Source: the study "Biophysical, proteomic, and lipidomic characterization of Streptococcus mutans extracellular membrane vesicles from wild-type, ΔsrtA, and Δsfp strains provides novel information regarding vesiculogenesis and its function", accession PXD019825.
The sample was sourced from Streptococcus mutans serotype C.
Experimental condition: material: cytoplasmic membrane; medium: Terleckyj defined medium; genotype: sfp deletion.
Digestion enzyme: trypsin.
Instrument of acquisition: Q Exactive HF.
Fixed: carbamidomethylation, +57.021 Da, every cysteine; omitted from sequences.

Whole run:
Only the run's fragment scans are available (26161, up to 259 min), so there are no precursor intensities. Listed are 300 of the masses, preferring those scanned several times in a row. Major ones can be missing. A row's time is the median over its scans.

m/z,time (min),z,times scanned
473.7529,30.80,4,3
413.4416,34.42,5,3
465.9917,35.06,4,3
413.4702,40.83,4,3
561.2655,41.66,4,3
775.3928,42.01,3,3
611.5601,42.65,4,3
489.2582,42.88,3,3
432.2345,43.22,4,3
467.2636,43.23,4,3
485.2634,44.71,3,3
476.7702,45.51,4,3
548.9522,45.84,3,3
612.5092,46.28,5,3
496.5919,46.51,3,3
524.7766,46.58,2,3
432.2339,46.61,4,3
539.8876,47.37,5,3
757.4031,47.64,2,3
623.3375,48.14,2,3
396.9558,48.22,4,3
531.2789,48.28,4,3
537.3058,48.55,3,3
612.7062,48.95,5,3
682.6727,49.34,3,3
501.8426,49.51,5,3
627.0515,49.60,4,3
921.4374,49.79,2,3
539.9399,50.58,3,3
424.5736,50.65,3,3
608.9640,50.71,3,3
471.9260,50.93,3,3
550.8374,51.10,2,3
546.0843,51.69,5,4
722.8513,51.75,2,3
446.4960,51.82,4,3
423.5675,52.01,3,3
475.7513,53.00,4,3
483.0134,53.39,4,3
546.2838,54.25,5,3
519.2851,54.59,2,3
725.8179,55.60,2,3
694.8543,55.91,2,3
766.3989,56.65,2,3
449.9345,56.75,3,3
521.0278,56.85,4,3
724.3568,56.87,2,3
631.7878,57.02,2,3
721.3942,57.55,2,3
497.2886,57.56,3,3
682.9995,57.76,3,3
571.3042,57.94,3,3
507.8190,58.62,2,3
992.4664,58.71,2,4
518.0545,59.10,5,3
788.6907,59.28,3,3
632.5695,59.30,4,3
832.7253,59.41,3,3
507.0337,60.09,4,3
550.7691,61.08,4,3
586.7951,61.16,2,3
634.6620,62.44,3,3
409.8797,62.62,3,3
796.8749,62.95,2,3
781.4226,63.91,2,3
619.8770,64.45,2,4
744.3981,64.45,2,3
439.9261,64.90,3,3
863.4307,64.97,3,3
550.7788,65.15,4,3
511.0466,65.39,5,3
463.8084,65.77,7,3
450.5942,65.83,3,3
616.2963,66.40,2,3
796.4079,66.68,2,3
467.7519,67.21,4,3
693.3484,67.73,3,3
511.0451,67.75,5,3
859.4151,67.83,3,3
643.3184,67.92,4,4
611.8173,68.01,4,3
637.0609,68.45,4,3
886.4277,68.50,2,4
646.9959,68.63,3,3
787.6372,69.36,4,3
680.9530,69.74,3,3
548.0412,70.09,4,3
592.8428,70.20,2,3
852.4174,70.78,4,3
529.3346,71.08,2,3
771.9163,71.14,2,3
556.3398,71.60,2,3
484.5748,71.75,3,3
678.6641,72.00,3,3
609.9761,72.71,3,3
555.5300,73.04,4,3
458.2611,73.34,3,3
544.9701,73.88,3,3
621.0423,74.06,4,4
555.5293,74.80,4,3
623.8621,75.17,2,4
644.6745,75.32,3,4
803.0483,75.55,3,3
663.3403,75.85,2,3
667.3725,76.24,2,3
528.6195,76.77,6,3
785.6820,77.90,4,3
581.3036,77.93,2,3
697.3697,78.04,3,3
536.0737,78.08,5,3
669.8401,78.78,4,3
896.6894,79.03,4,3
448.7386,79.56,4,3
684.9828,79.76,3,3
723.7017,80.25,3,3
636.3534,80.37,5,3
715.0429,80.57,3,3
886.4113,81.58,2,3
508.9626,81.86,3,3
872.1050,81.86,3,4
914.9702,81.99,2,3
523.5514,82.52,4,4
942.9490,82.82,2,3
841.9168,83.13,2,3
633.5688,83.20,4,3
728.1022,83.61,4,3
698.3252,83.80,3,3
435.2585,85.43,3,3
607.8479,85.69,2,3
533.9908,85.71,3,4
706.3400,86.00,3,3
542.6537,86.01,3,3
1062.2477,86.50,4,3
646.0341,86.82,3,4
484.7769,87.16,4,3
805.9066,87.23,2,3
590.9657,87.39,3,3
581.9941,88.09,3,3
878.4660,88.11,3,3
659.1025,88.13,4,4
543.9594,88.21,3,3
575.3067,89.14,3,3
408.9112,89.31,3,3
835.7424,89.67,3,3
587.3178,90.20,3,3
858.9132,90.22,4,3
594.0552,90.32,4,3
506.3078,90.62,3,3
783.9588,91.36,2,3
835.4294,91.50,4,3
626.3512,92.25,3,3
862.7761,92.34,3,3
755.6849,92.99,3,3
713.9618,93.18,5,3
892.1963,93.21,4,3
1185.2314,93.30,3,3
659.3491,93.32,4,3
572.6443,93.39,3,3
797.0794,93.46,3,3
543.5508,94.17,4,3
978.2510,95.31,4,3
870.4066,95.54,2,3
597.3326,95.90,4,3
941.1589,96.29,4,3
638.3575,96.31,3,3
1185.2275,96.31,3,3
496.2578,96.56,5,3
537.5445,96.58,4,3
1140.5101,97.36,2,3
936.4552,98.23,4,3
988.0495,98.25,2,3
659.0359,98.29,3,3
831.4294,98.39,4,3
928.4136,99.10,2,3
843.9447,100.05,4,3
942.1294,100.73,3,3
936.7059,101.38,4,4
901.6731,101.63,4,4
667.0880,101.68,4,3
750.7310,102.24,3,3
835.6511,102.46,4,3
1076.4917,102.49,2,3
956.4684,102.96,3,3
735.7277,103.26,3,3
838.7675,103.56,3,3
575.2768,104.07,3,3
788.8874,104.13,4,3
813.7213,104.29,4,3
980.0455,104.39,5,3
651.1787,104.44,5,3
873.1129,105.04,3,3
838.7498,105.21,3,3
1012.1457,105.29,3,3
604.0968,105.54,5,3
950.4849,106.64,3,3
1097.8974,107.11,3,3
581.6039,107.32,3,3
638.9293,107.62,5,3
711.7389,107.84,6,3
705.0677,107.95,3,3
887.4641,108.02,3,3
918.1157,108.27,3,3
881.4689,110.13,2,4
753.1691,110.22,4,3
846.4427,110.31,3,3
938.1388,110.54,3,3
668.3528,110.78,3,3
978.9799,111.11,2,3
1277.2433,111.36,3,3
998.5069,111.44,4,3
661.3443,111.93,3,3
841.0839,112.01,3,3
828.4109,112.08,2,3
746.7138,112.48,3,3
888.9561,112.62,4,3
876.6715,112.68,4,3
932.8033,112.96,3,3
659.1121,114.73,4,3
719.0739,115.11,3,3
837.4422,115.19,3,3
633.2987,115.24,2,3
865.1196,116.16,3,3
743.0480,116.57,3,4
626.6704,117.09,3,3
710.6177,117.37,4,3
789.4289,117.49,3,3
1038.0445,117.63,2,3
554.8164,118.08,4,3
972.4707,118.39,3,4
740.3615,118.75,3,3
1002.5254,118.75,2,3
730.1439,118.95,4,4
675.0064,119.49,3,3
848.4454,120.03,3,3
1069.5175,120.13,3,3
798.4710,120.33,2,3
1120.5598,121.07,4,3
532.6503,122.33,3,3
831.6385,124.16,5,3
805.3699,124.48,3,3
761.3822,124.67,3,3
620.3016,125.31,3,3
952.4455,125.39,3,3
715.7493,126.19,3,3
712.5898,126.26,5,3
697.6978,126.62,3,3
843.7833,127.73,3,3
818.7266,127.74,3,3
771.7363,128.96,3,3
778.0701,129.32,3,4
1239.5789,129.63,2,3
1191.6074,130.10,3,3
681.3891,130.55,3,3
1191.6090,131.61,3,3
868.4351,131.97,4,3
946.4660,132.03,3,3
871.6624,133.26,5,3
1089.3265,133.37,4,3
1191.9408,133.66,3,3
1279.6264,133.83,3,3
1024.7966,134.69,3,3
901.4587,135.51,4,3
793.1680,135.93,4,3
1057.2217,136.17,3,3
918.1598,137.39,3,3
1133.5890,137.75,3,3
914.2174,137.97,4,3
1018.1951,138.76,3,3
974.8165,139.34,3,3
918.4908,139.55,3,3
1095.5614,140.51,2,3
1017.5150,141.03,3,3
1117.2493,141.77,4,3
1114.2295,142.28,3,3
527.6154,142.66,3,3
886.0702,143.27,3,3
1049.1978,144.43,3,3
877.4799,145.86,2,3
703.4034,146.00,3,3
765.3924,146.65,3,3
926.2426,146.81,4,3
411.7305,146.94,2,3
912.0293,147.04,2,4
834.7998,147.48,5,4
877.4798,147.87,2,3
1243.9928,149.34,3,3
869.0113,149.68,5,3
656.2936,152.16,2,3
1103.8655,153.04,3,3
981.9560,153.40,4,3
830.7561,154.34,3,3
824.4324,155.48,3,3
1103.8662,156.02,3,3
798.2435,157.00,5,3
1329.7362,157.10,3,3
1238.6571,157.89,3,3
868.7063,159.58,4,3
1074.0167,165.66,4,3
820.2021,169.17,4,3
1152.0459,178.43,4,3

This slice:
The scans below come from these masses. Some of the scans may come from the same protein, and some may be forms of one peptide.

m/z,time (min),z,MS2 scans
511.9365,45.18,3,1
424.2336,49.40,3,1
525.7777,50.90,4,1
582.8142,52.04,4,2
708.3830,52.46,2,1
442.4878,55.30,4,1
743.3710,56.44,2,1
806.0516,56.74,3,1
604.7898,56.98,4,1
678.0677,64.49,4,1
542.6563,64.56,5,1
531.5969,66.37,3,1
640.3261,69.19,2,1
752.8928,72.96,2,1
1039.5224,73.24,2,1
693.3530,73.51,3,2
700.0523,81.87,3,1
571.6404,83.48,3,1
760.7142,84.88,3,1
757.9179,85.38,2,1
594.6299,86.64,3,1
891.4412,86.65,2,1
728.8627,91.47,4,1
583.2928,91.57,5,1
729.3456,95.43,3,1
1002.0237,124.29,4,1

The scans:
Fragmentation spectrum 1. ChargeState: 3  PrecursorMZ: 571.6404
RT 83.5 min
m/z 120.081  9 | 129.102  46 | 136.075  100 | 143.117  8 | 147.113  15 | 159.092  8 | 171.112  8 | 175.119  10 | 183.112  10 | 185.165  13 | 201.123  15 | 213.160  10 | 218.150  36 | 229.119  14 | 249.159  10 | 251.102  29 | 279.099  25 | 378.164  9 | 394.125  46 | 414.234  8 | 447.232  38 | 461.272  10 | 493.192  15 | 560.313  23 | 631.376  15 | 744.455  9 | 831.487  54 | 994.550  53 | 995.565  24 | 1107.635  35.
Fragment ions: {"147.11": "y(1) +K", "218.15": "y(2) +A", "461.27": "y(4) +KD", "631.38": "y(6) +GI", "744.46": "y(7) +L", "831.49": "y(8) +S", "994.55": "y(9) +Y", "1107.64": "y(10) +L", "229.12": "b(2) +ID", "129.10": "y(1)-H2O", "201.12": "a(2)", "143.12": "internal LG-CO", "171.11": "internal LG", "185.17": "internal VL-CO", "213.16": "internal VL", "251.10": "internal YS", "279.10": "internal DY", "378.16": "internal DYV", "394.13": "internal DDY", "414.23": "internal GIKD", "493.19": "internal DDYV", "136.08": "imm. Y"}
Potential peptides: {"IDDYVLYSLGIKDAK": "99%"}
Protein: ATP-binding cassette domain-containing protein (IGS65_001580, A0AAX1K491)

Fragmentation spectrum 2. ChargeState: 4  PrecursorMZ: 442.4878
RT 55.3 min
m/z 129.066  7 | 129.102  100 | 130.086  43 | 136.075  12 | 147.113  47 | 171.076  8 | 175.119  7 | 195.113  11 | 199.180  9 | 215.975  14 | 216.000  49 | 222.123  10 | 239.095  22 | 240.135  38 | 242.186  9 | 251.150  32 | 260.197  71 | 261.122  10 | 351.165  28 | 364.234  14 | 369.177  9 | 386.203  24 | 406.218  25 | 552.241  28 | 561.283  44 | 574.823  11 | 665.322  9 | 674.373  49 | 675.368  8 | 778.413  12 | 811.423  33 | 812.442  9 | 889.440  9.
Fragment ions: {"147.11": "y(1) +K", "260.20": "y(2) +L", "561.28": "y(5) +ADD", "674.37": "y(6) +L", "811.42": "y(7) +H", "406.22": "y(7)^2", "129.10": "y(1)-H2O", "130.09": "y(1)-NH3", "242.19": "y(2)-H2O", "574.82": "y(10)-NH3^2", "240.14": "b(2)-H2O", "369.18": "b(3)-H2O", "251.15": "internal IH", "364.23": "internal LIH", "386.20": "internal KEQ"}
Potential peptides: {"EKEQSQLIHLADDLK": "90%"}
Protein: ATP-dependent Clp protease ATP-binding subunit (IGS65_005135, A0AAX1JZI0)

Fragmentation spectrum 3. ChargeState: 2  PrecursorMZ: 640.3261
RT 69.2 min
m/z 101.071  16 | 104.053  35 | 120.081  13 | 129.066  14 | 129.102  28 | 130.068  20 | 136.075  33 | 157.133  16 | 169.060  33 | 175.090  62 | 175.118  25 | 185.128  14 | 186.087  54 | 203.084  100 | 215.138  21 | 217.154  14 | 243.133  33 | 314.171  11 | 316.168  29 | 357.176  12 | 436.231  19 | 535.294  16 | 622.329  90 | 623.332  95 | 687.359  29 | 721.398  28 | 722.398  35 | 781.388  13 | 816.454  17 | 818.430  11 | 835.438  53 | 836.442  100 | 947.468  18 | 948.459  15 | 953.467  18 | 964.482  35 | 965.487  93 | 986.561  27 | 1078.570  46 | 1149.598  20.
Fragment ions: {"175.12": "y(1) +R", "436.23": "y(3) +NF", "535.29": "y(4) +V", "622.33": "y(5) +S", "721.40": "y(6) +V", "835.44": "y(7) +N", "964.48": "y(8) +E", "203.08": "b(2) +MA", "316.17": "b(3) +L", "175.09": "a(2)", "314.17": "internal ALE", "357.18": "internal LEN", "104.05": "imm. M", "120.08": "imm. F"}
Potential peptides: {"MALENVSVNFR": "99%"}
Protein: ATP-binding cassette domain-containing protein (IGS65_001580, A0AAX1K491)

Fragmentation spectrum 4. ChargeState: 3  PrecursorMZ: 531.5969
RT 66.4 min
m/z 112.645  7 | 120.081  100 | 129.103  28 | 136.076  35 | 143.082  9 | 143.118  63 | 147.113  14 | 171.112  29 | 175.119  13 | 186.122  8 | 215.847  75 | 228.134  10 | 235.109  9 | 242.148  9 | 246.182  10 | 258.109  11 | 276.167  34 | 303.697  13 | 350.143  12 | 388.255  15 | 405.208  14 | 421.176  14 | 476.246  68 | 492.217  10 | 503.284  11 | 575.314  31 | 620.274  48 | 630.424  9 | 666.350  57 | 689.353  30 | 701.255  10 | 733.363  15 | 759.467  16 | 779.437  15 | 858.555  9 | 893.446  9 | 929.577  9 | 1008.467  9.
Fragment ions: no ion series assigned
Potential peptides: unidentified
Seems to contain ions of: AVGLAATDGFNVAETR (3+, m/z 531.27): b(2) 171.11, y(1) 175.12, b(3) 228.13, y(2) 276.17, y(3) 405.21, y(4) 476.25, y(5) 575.31, y(6) 689.35, y(8) 893.45

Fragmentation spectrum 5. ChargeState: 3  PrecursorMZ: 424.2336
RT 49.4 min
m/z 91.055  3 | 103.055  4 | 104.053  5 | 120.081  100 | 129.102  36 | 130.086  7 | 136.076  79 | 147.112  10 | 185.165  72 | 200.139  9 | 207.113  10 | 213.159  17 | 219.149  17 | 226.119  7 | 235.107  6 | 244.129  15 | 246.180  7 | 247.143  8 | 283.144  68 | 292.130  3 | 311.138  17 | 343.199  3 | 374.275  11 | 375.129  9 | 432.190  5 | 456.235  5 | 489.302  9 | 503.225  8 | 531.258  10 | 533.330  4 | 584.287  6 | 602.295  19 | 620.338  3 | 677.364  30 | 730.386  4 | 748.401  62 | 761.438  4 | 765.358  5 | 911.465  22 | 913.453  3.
Fragment ions: {"147.11": "y(1) +K", "246.18": "y(2) +V", "374.28": "y(3) +K", "489.30": "y(4) +D", "620.34": "y(5) +M", "677.36": "y(6) +G", "748.40": "y(7) +A", "911.47": "y(8) +Y", "456.24": "y(8)^2", "213.16": "b(2) +LV", "129.10": "y(1)-H2O", "130.09": "y(1)-NH3", "730.39": "y(7)-H2O", "185.17": "a(2)", "207.11": "internal YA-CO", "219.15": "internal VF-CO", "235.11": "internal YA", "244.13": "internal DK", "247.14": "internal VF", "283.14": "internal FY-CO", "292.13": "internal YAG", "311.14": "internal FY", "343.20": "internal DKV", "375.13": "internal AGMD", "432.19": "internal GMDK", "104.05": "imm. M", "120.08": "imm. F", "136.08": "imm. Y"}
Potential peptides: {"LVFYAGMDKVK": "99%"}
Protein: 3-hydroxyacyl-[acyl-carrier-protein] dehydratase FabZ (fabZ, A0AAX1K2D6)

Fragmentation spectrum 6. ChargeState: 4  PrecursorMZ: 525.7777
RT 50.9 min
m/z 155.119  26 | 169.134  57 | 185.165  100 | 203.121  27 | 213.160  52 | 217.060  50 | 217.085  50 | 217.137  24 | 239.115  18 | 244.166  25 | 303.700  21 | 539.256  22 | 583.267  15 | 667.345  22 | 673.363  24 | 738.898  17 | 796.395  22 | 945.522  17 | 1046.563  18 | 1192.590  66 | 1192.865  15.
Fragment ions: {"539.26": "y(4)", "667.35": "y(5) +K", "796.40": "y(6) +E", "1192.59": "y(10)", "213.16": "b(2) +LV", "185.17": "a(2)", "239.12": "internal TH"}
Potential peptides: {"LVIMVTHNPDLAEKYSNR": "90%"}
Protein: ATP-binding cassette domain-containing protein (IGS65_001580, A0AAX1K491)

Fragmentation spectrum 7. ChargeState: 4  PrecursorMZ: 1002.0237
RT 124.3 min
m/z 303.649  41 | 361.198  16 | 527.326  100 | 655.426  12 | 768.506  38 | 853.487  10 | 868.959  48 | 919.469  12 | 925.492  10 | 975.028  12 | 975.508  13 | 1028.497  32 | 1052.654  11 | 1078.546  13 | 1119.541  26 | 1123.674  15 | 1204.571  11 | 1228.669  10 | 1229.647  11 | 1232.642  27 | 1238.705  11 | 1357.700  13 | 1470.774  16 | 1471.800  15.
Fragment ions: {"527.33": "y(5)", "655.43": "y(6) +K", "768.51": "y(7) +L", "1052.65": "y(10) +GNI", "1123.67": "y(11) +A", "1238.71": "y(12) +D", "1028.50": "y(22)^2", "853.49": "b(7)", "1228.67": "b(10) +FID", "1357.70": "b(11) +E", "1470.77": "b(12) +I", "868.96": "b(14)^2 +HE", "925.49": "b(15)^2 +I", "975.03": "b(16)^2 +V", "1232.64": "b(23)^2"}
Potential peptides: {"QRQDVILFIDEIHEIVGAGSAGDGNMDAGNILKPALAR as its M+1 isotope": "85%"}
Protein: ATP-dependent Clp protease ATP-binding subunit (IGS65_005135, A0AAX1JZI0)

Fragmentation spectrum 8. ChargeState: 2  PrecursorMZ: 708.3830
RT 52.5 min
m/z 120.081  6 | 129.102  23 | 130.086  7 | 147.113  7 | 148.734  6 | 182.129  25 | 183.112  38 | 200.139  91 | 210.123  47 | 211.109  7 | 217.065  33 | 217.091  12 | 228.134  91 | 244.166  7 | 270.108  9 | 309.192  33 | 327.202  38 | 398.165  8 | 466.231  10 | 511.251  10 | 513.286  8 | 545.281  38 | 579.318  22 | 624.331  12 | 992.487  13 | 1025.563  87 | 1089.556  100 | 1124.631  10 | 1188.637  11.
Fragment ions: {"147.11": "y(1) +K", "466.23": "y(4) +M(ox)TA", "579.32": "y(5) +I", "1089.56": "y(10)", "545.28": "y(10)^2", "1188.64": "y(11) +V", "228.13": "b(2) +QV", "327.20": "b(3) +V", "129.10": "y(1)-H2O", "130.09": "y(1)-NH3", "1025.56": "y(10)-CH4SO", "513.29": "y(10)-CH4SO^2", "1124.63": "y(11)-CH4SO", "210.12": "b(2)-H2O", "211.11": "b(2)-NH3", "309.19": "b(3)-H2O", "200.14": "a(2)", "270.11": "internal PGD", "398.17": "internal PGDQ", "511.25": "internal PGDQL", "624.33": "internal PGDQLI"}
Potential peptides: {"QVVPGDQLIM(ox)TAK": "90%"}
Protein: 3-hydroxyacyl-[acyl-carrier-protein] dehydratase FabZ (fabZ, A0AAX1K2D6)

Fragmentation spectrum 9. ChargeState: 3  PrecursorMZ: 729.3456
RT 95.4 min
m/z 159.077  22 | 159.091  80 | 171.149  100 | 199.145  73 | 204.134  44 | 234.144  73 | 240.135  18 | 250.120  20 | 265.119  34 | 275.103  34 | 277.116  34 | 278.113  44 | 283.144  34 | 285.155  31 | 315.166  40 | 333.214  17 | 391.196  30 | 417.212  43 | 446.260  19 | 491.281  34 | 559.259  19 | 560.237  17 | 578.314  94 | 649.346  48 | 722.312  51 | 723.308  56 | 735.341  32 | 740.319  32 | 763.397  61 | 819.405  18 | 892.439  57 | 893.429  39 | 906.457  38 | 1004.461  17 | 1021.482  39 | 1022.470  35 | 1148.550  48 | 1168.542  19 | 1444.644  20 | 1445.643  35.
Fragment ions: no ion series assigned
Potential peptides: no confident match

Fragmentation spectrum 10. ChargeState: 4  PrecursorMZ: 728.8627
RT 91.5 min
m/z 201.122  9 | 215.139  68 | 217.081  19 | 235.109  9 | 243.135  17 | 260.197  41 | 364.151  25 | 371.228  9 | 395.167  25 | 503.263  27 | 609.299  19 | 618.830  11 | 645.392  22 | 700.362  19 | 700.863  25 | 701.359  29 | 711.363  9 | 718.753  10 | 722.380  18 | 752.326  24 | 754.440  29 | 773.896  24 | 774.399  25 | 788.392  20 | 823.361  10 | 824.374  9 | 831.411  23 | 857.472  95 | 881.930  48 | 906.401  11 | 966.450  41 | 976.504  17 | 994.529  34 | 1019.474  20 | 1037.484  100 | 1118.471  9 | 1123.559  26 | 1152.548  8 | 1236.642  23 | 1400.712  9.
Fragment ions: {"260.20": "y(2) +LK", "645.39": "y(5) +QKE", "857.47": "y(7) +PD", "994.53": "y(8) +H", "1123.56": "y(9) +E", "1236.64": "y(10) +L", "618.83": "y(10)^2", "700.36": "y(11)^2 +Y", "773.90": "y(12)^2 +F", "831.41": "y(13)^2 +D", "881.93": "y(14)^2 +T", "215.14": "b(2) +TI", "609.30": "b(5) +QEH", "722.38": "b(6) +I", "966.45": "b(8) +ED", "1037.48": "b(9) +A", "371.23": "y(3)-H2O", "1019.47": "b(9)-H2O", "217.08": "internal TD", "243.14": "internal IE", "364.15": "internal TDF", "395.17": "internal QEH", "711.36": "internal PDQKEL", "700.86": "y(11)^2 M+1", "701.36": "y(11)^2 M+2", "774.40": "y(12)^2 M+1"}
Potential peptides: {"TIQEHIEDAITDFYLEHPDQKELK": "99%"}
Protein: ATP-dependent Clp protease ATP-binding subunit (IGS65_005135, A0AAX1JZI0)

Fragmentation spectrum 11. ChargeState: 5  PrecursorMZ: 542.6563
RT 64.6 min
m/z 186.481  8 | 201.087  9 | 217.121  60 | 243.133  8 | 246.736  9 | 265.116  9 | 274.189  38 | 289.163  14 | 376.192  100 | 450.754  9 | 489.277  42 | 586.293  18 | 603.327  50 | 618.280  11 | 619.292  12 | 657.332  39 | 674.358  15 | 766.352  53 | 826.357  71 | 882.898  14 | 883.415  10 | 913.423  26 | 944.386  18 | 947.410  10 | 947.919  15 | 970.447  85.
Fragment ions: {"289.16": "y(2) +NR", "376.19": "y(3) +S", "489.28": "y(4) +L", "603.33": "y(5) +N", "674.36": "y(6) +A", "944.39": "b(7)", "618.28": "b(9)^2 +KY", "826.36": "b(13)^2", "882.90": "b(14)^2 +I", "947.41": "b(15)^2 +E", "586.29": "y(5)-NH3", "657.33": "y(6)-NH3", "265.12": "a(2)", "201.09": "internal EA", "243.13": "internal IE", "947.92": "b(15)^2 M+1"}
Potential peptides: {"YEDYHHVKYTDEAIEAAANLSNR": "90%"}
Protein: ATP-dependent Clp protease ATP-binding subunit (IGS65_005135, A0AAX1JZI0)

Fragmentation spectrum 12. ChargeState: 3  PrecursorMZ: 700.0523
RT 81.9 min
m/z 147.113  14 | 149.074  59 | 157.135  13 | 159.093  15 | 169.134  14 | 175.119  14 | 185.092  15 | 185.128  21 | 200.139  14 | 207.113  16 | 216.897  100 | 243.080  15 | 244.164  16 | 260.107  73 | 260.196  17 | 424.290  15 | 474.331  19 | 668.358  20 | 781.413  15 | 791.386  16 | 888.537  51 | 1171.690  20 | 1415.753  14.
Fragment ions: {"147.11": "y(1) +K", "260.20": "y(2) +L", "474.33": "y(4) +TI", "888.54": "y(8)", "1171.69": "y(11) +PSV", "1415.75": "y(13) +DE", "260.11": "b(2) +MQ", "243.08": "b(2)-NH3", "424.29": "internal PVKV", "668.36": "internal PVKVDE"}
Potential peptides: {"MQPVKVDEPSVAETITILK": "90%"}
Protein: ATP-dependent Clp protease ATP-binding subunit (IGS65_005135, A0AAX1JZI0)

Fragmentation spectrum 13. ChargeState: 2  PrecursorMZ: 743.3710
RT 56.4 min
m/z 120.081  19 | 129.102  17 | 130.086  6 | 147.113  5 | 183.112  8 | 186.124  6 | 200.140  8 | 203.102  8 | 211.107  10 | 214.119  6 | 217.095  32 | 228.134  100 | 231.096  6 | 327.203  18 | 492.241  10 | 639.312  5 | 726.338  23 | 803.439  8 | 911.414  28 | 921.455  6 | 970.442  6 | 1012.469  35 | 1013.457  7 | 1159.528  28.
Fragment ions: {"147.11": "y(1) +K", "492.24": "y(5)", "639.31": "y(6) +F", "726.34": "y(7) +S", "911.41": "y(9) +GQ", "1012.47": "y(10) +T", "1159.53": "y(11) +F", "228.13": "b(2) +LN", "327.20": "b(3) +V", "129.10": "y(1)-H2O", "130.09": "y(1)-NH3", "211.11": "b(2)-NH3", "200.14": "a(2)", "186.12": "internal NV-CO", "214.12": "internal NV", "120.08": "imm. F"}
Potential peptides: {"LNVFTGQSFSSGNK": "99%"}
Protein: ATP-binding cassette domain-containing protein (IGS65_001580, A0AAX1K491)

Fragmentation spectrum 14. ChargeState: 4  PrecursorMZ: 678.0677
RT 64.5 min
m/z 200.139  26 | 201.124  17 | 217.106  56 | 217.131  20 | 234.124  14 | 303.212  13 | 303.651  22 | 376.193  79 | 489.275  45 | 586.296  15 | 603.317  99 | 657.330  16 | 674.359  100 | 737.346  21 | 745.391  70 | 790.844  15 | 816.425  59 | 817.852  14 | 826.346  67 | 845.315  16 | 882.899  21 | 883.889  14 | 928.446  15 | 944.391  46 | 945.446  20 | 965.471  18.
The same neutral mass as scan 11, in a different charge state and at about the same time. The peaks in common include scan 11's b(7), b(13)^2, b(14)^2, y(3), y(4), y(5) and y(6).
Fragment ions: {"376.19": "y(3) +SNR", "489.28": "y(4) +L", "603.32": "y(5) +N", "674.36": "y(6) +A", "745.39": "y(7) +A", "816.43": "y(8) +A", "845.32": "b(6)", "944.39": "b(7) +V", "790.84": "b(12)^2", "826.35": "b(13)^2 +A", "882.90": "b(14)^2 +I", "586.30": "y(5)-NH3", "657.33": "y(6)-NH3", "928.45": "y(9)-NH3", "201.12": "internal LS"}
Potential peptides: {"YEDYHHVKYTDEAIEAAANLSNR": "99%"}
Protein: ATP-dependent Clp protease ATP-binding subunit (IGS65_005135, A0AAX1JZI0)

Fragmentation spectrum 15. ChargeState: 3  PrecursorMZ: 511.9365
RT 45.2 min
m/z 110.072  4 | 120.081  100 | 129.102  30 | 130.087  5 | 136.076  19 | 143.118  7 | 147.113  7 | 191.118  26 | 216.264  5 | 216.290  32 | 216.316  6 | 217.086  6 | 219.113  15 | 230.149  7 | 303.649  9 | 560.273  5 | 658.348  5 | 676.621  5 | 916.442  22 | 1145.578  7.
Fragment ions: {"147.11": "y(1) +K", "560.27": "y(4) +YSY", "916.44": "y(7) +DIQ", "1145.58": "y(9) +TK", "658.35": "y(11)^2 +AV", "219.11": "b(2) +FA", "129.10": "y(1)-H2O", "130.09": "y(1)-NH3", "191.12": "a(2)", "230.15": "internal TK", "120.08": "imm. F", "136.08": "imm. Y"}
Potential peptides: {"FAAVTKDIQYSYK": "90%"}
Protein: ATP-binding cassette domain-containing protein (IGS65_001580, A0AAX1K491)

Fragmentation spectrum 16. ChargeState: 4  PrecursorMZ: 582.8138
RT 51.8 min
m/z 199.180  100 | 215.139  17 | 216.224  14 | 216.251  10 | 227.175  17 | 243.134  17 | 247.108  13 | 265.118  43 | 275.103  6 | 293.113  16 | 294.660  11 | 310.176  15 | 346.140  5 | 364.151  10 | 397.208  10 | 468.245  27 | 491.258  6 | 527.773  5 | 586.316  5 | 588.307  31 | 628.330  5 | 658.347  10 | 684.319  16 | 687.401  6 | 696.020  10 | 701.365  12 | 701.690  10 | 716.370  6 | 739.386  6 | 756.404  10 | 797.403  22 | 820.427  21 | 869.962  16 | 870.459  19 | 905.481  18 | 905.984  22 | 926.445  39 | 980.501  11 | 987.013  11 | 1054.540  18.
Fragment ions: no ion series assigned
Potential peptides: none found

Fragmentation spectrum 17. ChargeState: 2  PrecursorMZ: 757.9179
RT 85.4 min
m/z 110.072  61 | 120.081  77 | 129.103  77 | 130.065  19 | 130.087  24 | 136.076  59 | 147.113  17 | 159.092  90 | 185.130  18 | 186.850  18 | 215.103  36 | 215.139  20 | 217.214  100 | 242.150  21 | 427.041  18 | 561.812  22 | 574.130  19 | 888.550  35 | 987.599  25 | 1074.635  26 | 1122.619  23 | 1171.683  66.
Compared with scan 12, the neutral mass is about 583.31 Da lighter. The peaks in common include that scan's y(1), y(8) and y(11).
Fragment ions: {"147.11": "y(1) +K", "888.55": "y(8)", "987.60": "y(9) +V", "1074.64": "y(10) +S", "1171.68": "y(11) +P", "215.10": "b(2) +VD", "129.10": "y(1)-H2O", "130.09": "y(1)-NH3"}
Potential peptides: {"VDEPSVAETITILK": "90%"}
Protein: ATP-dependent Clp protease ATP-binding subunit (IGS65_005135, A0AAX1JZI0)

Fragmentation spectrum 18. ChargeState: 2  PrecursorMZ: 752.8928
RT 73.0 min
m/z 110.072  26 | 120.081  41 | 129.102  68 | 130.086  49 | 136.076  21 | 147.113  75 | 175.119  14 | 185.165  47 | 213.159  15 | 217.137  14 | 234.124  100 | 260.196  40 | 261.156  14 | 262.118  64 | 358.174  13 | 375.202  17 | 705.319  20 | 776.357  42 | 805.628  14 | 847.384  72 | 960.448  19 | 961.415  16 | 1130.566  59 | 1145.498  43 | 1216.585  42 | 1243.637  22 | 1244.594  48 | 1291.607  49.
Fragment ions: {"147.11": "y(1) +K", "261.16": "y(2) +N", "705.32": "y(6)", "776.36": "y(7) +A", "847.38": "y(8) +A", "1130.57": "y(11) +GLL", "262.12": "b(2) +NF", "375.20": "b(3) +I", "129.10": "y(1)-H2O", "130.09": "y(1)-NH3", "358.17": "b(3)-NH3", "234.12": "a(2)", "120.08": "imm. F"}
Potential peptides: {"NFIGLLAANSNENK": "99%"}
Protein: ATP-binding cassette domain-containing protein (IGS65_001580, A0AAX1K491)

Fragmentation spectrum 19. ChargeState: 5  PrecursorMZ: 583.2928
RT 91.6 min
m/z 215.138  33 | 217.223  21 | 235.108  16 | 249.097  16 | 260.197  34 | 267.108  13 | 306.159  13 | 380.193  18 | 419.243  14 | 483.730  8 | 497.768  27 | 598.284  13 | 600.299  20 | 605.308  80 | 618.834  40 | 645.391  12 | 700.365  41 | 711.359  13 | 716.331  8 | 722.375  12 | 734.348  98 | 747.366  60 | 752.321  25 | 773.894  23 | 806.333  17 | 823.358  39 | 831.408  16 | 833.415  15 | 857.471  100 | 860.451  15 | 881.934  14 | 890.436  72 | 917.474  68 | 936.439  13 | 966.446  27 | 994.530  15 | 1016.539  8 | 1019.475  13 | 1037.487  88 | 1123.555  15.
The same neutral mass as scan 10, at another charge and at about the same time. Shared peaks include that scan's y(7), y(8), y(9), y(10)^2, y(11)^2, y(12)^2, y(13)^2 and y(14)^2.
Fragment ions: {"260.20": "y(2) +LK", "645.39": "y(5) +QKE", "857.47": "y(7) +PD", "994.53": "y(8) +H", "497.77": "y(8)^2", "1123.56": "y(9) +E", "618.83": "y(10)^2 +L", "700.37": "y(11)^2 +Y", "773.89": "y(12)^2 +F", "831.41": "y(13)^2 +D", "881.93": "y(14)^2 +T", "215.14": "b(2) +TI", "722.38": "b(6)", "966.45": "b(8) +ED", "483.73": "b(8)^2", "1037.49": "b(9) +A", "833.42": "b(7)-H2O", "1019.48": "b(9)-H2O", "249.10": "internal EH-H2O", "267.11": "internal EH", "380.19": "internal EHI", "598.28": "internal PDQKE"}
Potential peptides: {"TIQEHIEDAITDFYLEHPDQKELK": "99%"}
Protein: ATP-dependent Clp protease ATP-binding subunit (IGS65_005135, A0AAX1JZI0)

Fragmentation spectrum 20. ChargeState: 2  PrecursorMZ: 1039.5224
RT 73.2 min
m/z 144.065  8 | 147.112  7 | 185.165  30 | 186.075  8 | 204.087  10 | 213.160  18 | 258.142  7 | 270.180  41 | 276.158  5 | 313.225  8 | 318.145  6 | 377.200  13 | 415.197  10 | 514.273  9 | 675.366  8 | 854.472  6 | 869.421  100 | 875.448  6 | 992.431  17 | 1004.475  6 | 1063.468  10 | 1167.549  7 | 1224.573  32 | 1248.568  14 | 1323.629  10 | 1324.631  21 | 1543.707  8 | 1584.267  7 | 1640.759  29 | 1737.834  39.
Fragment ions: {"147.11": "y(1) +K", "276.16": "y(2) +E", "377.20": "y(3) +T", "675.37": "y(6) +GQL", "875.45": "y(8) +EA", "1004.48": "y(9) +E", "1167.55": "y(10) +Y", "1224.57": "y(11) +G", "1323.63": "y(12) +V", "1543.71": "y(14) +GY", "1640.76": "y(15) +P", "1737.83": "y(16) +P", "869.42": "y(16)^2", "213.16": "b(2) +LV", "270.18": "b(3) +G", "854.47": "b(9)", "258.14": "y(2)-H2O", "185.17": "a(2)", "318.15": "internal PGY", "415.20": "internal PPGY"}
Potential peptides: {"LVGAPPGYVGYEEAGQLTEK": "99%"}
Protein: ATP-dependent Clp protease ATP-binding subunit (IGS65_005135, A0AAX1JZI0)

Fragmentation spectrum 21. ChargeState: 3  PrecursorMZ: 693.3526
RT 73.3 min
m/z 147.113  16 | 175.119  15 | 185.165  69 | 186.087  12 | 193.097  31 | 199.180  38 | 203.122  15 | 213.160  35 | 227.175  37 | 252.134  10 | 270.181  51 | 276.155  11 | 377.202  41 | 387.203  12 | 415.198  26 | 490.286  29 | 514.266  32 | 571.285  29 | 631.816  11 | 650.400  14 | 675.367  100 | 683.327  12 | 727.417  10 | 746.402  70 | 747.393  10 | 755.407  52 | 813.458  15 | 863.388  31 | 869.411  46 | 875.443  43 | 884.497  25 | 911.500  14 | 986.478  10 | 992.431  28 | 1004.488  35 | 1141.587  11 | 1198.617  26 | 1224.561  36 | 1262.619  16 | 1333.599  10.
Same neutral mass as scan 20, at another charge and at about the same time. The peaks in common include scan 20's y(1), y(2), y(3), y(6), y(8), y(9), y(11) and y(16)^2.
Fragment ions: {"147.11": "y(1) +K", "276.16": "y(2) +E", "377.20": "y(3) +T", "490.29": "y(4) +L", "675.37": "y(6) +GQ", "746.40": "y(7) +A", "875.44": "y(8) +E", "1004.49": "y(9) +E", "1224.56": "y(11) +GY", "869.41": "y(16)^2", "213.16": "b(2) +LV", "270.18": "b(3) +G", "755.41": "b(8)", "911.50": "b(10) +VG", "986.48": "y(9)-H2O", "185.17": "a(2)", "727.42": "a(8)", "186.09": "internal GQ", "252.13": "internal PPG", "415.20": "internal PPGY", "514.27": "internal PPGYV", "571.29": "internal PPGYVG"}
Potential peptides: {"LVGAPPGYVGYEEAGQLTEK": "99%"}
Protein: ATP-dependent Clp protease ATP-binding subunit (IGS65_005135, A0AAX1JZI0)

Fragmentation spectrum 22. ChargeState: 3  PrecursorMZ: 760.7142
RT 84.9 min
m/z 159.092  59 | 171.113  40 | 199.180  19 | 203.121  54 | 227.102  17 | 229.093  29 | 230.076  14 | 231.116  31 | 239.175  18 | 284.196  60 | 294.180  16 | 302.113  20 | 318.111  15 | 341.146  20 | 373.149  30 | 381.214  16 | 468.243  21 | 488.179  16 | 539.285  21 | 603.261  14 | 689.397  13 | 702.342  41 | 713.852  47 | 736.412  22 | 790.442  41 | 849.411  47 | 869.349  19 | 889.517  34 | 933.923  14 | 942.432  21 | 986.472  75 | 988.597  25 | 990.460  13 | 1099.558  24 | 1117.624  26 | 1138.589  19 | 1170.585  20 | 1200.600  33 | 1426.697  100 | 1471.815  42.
Fragment ions: {"294.18": "y(2) +FK", "381.21": "y(3) +S", "468.24": "y(4) +S", "539.29": "y(5) +A", "702.34": "y(6) +Y", "849.41": "y(7) +F", "986.47": "y(8) +H", "1099.56": "y(9) +I", "1200.60": "y(10) +T", "1426.70": "y(12) +PE", "713.85": "y(12)^2", "942.43": "y(16)^2", "171.11": "b(2) +IG", "284.20": "b(3) +I", "933.92": "y(16)-NH3^2", "990.46": "y(17)-NH3^2", "227.10": "internal PE", "229.09": "internal NN", "230.08": "internal DN", "341.15": "internal NPE"}
Potential peptides: {"IGIIDNNNPETIHFYASSFK": "99%"}
Protein: ATP-binding cassette domain-containing protein (IGS65_001580, A0AAX1K491)
Further peaks fit a co-eluting peptide: VMADWVPDQM(ox)YAFPEKEVVTATRVDK (4+, m/z 761.12): b(2) 231.12, b(5) 603.26, y(6) 689.40, y(7) 790.44, y(10) 1117.62, y(13) 1471.82

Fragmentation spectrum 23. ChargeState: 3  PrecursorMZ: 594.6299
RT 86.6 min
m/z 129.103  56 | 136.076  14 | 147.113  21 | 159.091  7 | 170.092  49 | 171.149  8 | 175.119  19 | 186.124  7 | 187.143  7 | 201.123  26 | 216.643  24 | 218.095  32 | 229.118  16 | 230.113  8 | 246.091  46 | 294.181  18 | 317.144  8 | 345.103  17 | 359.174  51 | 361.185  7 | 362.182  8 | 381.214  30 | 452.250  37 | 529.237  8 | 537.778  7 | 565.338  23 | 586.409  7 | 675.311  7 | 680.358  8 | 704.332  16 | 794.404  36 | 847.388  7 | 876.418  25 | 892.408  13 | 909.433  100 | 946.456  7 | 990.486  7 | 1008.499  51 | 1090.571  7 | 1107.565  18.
Fragment ions: {"147.11": "y(1) +K", "294.18": "y(2) +F", "381.21": "y(3) +S", "452.25": "y(4) +A", "565.34": "y(5) +L", "680.36": "y(6) +D", "794.40": "y(7) +N", "909.43": "y(8) +D", "1008.50": "y(9) +V", "1107.57": "y(10) +V", "246.09": "b(2) +NM", "359.17": "b(3) +I", "675.31": "b(6) +STQ", "129.10": "y(1)-H2O", "892.41": "y(8)-NH3", "990.49": "y(9)-H2O", "218.10": "a(2)", "201.12": "internal IS", "229.12": "internal DL", "230.11": "internal TQ", "317.14": "internal STQ", "345.10": "internal DND"}
Potential peptides: {"NMISTQVVDNDLASFK": "99%"}
Protein: ATP-binding cassette domain-containing protein (IGS65_001580, A0AAX1K491)

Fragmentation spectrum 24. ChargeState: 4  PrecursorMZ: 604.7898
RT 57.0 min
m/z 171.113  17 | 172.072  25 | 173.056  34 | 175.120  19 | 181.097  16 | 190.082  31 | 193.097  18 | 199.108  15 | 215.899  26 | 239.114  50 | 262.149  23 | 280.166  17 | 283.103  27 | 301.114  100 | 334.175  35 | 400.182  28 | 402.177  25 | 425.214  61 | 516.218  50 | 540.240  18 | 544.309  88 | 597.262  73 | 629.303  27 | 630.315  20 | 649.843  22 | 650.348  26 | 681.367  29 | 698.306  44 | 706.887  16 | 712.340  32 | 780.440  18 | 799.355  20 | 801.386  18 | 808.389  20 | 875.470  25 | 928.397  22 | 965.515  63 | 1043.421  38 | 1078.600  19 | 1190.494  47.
Fragment ions: {"175.12": "y(1) +R", "262.15": "y(2) +S", "425.21": "y(3) +Y", "540.24": "y(4) +D", "597.26": "y(5) +G", "698.31": "y(6) +T", "799.36": "y(7) +T", "400.18": "y(7)^2", "928.40": "y(8) +E", "1043.42": "y(9) +D", "1190.49": "y(10) +F", "808.39": "y(14)^2", "239.11": "b(2) +TH", "402.18": "b(3) +Y", "516.22": "b(4) +N", "629.30": "b(5) +L", "801.39": "b(7) +TA", "712.34": "b(6)-H2O", "171.11": "internal PT-CO", "181.10": "internal PT-H2O", "199.11": "internal PT"}
Potential peptides: {"THYNLTAPTVKFDETTGDYSR": "99%"}
Protein: Large ribosomal subunit protein bL32 (rpmF, Q8DRV7)
Further peaks fit a co-eluting peptide: DGQVIGYLGQVHPQTAK (3+, m/z 604.32): b(2) 173.06, b(3) 301.11, y(5) 544.31, y(6) 681.37, y(7) 780.44, y(9) 965.52, y(10) 1078.60

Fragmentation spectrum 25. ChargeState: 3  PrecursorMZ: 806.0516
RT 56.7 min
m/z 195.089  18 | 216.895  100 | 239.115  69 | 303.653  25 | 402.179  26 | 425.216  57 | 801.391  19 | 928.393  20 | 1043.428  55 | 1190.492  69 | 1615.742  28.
Same neutral mass as scan 24, in a different charge state and at about the same time. The peaks in common include that scan's b(2), b(3), b(7), y(3), y(8), y(9) and y(10).
Fragment ions: {"425.22": "y(3) +YSR", "928.39": "y(8)", "1043.43": "y(9) +D", "1190.49": "y(10) +F", "1615.74": "y(14)", "239.12": "b(2) +TH", "402.18": "b(3) +Y", "801.39": "b(7)"}
Potential peptides: {"THYNLTAPTVKFDETTGDYSR": "90%"}
Protein: Large ribosomal subunit protein bL32 (rpmF, Q8DRV7)

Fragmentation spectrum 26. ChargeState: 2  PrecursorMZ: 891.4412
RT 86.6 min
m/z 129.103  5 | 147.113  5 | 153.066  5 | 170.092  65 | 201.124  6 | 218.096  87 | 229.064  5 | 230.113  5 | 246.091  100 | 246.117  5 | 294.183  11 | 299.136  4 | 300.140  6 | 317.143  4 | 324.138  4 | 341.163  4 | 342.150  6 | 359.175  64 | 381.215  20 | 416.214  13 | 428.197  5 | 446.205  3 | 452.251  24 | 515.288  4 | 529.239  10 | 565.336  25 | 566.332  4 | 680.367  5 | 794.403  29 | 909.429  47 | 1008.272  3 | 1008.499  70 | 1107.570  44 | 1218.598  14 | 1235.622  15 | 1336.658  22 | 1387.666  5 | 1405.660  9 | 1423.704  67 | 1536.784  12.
The same neutral mass as scan 23, in a different charge state and at about the same time. Recurring here: scan 23's y(3), y(4), y(5), y(6), y(7), y(8), y(9) and y(10).
Fragment ions: {"147.11": "y(1) +K", "294.18": "y(2) +F", "381.22": "y(3) +S", "452.25": "y(4) +A", "565.34": "y(5) +L", "680.37": "y(6) +D", "794.40": "y(7) +N", "909.43": "y(8) +D", "1008.50": "y(9) +V", "1107.57": "y(10) +V", "1235.62": "y(11) +Q", "1336.66": "y(12) +T", "1423.70": "y(13) +S", "1536.78": "y(14) +I", "246.09": "b(2) +NM", "359.18": "b(3) +I", "446.21": "b(4) +S", "129.10": "y(1)-H2O", "1218.60": "y(11)-NH3", "229.06": "b(2)-NH3", "341.16": "b(3)-H2O", "342.15": "b(3)-NH3", "428.20": "b(4)-H2O", "529.24": "b(5)-H2O", "218.10": "a(2)", "201.12": "internal IS", "230.11": "internal TQ", "299.14": "internal STQ-H2O", "317.14": "internal STQ", "416.21": "internal STQV"}
Potential peptides: {"NMISTQVVDNDLASFK": "99%"}
Protein: ATP-binding cassette domain-containing protein (IGS65_001580, A0AAX1K491)

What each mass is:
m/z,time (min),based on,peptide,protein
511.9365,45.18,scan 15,FAAVTKDIQYSYK,ATP-binding cassette domain-containing protein (A0AAX1K491)
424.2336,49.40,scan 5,LVFYAGMDKVK,fabZ
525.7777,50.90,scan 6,LVIMVTHNPDLAEKYSNR,ATP-binding cassette domain-containing protein (A0AAX1K491)
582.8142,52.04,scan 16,not assigned,-
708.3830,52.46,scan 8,QVVPGDQLIM(ox)TAK,fabZ
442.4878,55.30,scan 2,EKEQSQLIHLADDLK,ATP-dependent Clp protease ATP-binding subunit (A0AAX1JZI0)
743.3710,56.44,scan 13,LNVFTGQSFSSGNK,ATP-binding cassette domain-containing protein (A0AAX1K491)
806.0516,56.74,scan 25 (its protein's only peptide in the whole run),THYNLTAPTVKFDETTGDYSR,rpmF (rests on one peptide)
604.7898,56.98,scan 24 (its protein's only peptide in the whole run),THYNLTAPTVKFDETTGDYSR,rpmF (rests on one peptide)
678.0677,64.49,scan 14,YEDYHHVKYTDEAIEAAANLSNR,ATP-dependent Clp protease ATP-binding subunit (A0AAX1JZI0)
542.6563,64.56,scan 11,YEDYHHVKYTDEAIEAAANLSNR,ATP-dependent Clp protease ATP-binding subunit (A0AAX1JZI0)
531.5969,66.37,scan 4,not assigned,-
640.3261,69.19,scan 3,MALENVSVNFR,ATP-binding cassette domain-containing protein (A0AAX1K491)
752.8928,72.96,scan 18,NFIGLLAANSNENK,ATP-binding cassette domain-containing protein (A0AAX1K491)
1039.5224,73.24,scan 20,LVGAPPGYVGYEEAGQLTEK,ATP-dependent Clp protease ATP-binding subunit (A0AAX1JZI0)
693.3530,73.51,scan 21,LVGAPPGYVGYEEAGQLTEK,ATP-dependent Clp protease ATP-binding subunit (A0AAX1JZI0)
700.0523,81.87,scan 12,MQPVKVDEPSVAETITILK,ATP-dependent Clp protease ATP-binding subunit (A0AAX1JZI0)
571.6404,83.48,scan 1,IDDYVLYSLGIKDAK,ATP-binding cassette domain-containing protein (A0AAX1K491)
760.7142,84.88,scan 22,IGIIDNNNPETIHFYASSFK,ATP-binding cassette domain-containing protein (A0AAX1K491)
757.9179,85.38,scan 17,VDEPSVAETITILK,ATP-dependent Clp protease ATP-binding subunit (A0AAX1JZI0)
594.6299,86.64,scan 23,NMISTQVVDNDLASFK,ATP-binding cassette domain-containing protein (A0AAX1K491)
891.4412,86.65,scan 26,NMISTQVVDNDLASFK,ATP-binding cassette domain-containing protein (A0AAX1K491)
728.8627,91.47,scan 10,TIQEHIEDAITDFYLEHPDQKELK,ATP-dependent Clp protease ATP-binding subunit (A0AAX1JZI0)
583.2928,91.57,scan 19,TIQEHIEDAITDFYLEHPDQKELK,ATP-dependent Clp protease ATP-binding subunit (A0AAX1JZI0)
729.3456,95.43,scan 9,not assigned,-
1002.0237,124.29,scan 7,QRQDVILFIDEIHEIVGAGSAGDGNMDAGNILKPALAR as its M+1 isotope,ATP-dependent Clp protease ATP-binding subunit (A0AAX1JZI0)

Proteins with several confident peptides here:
- Scans 1, 3, 6, 13, 15, 18, 22, 23 and 26: 8 peptides of ATP-binding cassette domain-containing protein (IGS65_001580, A0AAX1K491). These scans cover residues 19-29, 192-209, 312-325, 344-359, 369-381, 462-476, 587-600 and 645-664 of its 842 residues.
- Scans 2, 7, 10, 11, 12, 14, 17, 19, 20 and 21: 7 peptides of ATP-dependent Clp protease ATP-binding subunit (IGS65_005135, A0AAX1JZI0). These scans cover residues 221-258, 285-303, 309-331, 436-450, 529-548 and 704-727 of its 753 residues.
- Scans 5 and 8: 2 peptides of 3-hydroxyacyl-[acyl-carrier-protein] dehydratase FabZ (fabZ, A0AAX1K2D6). These scans cover residues 81-91 and 95-107 of its 140 residues.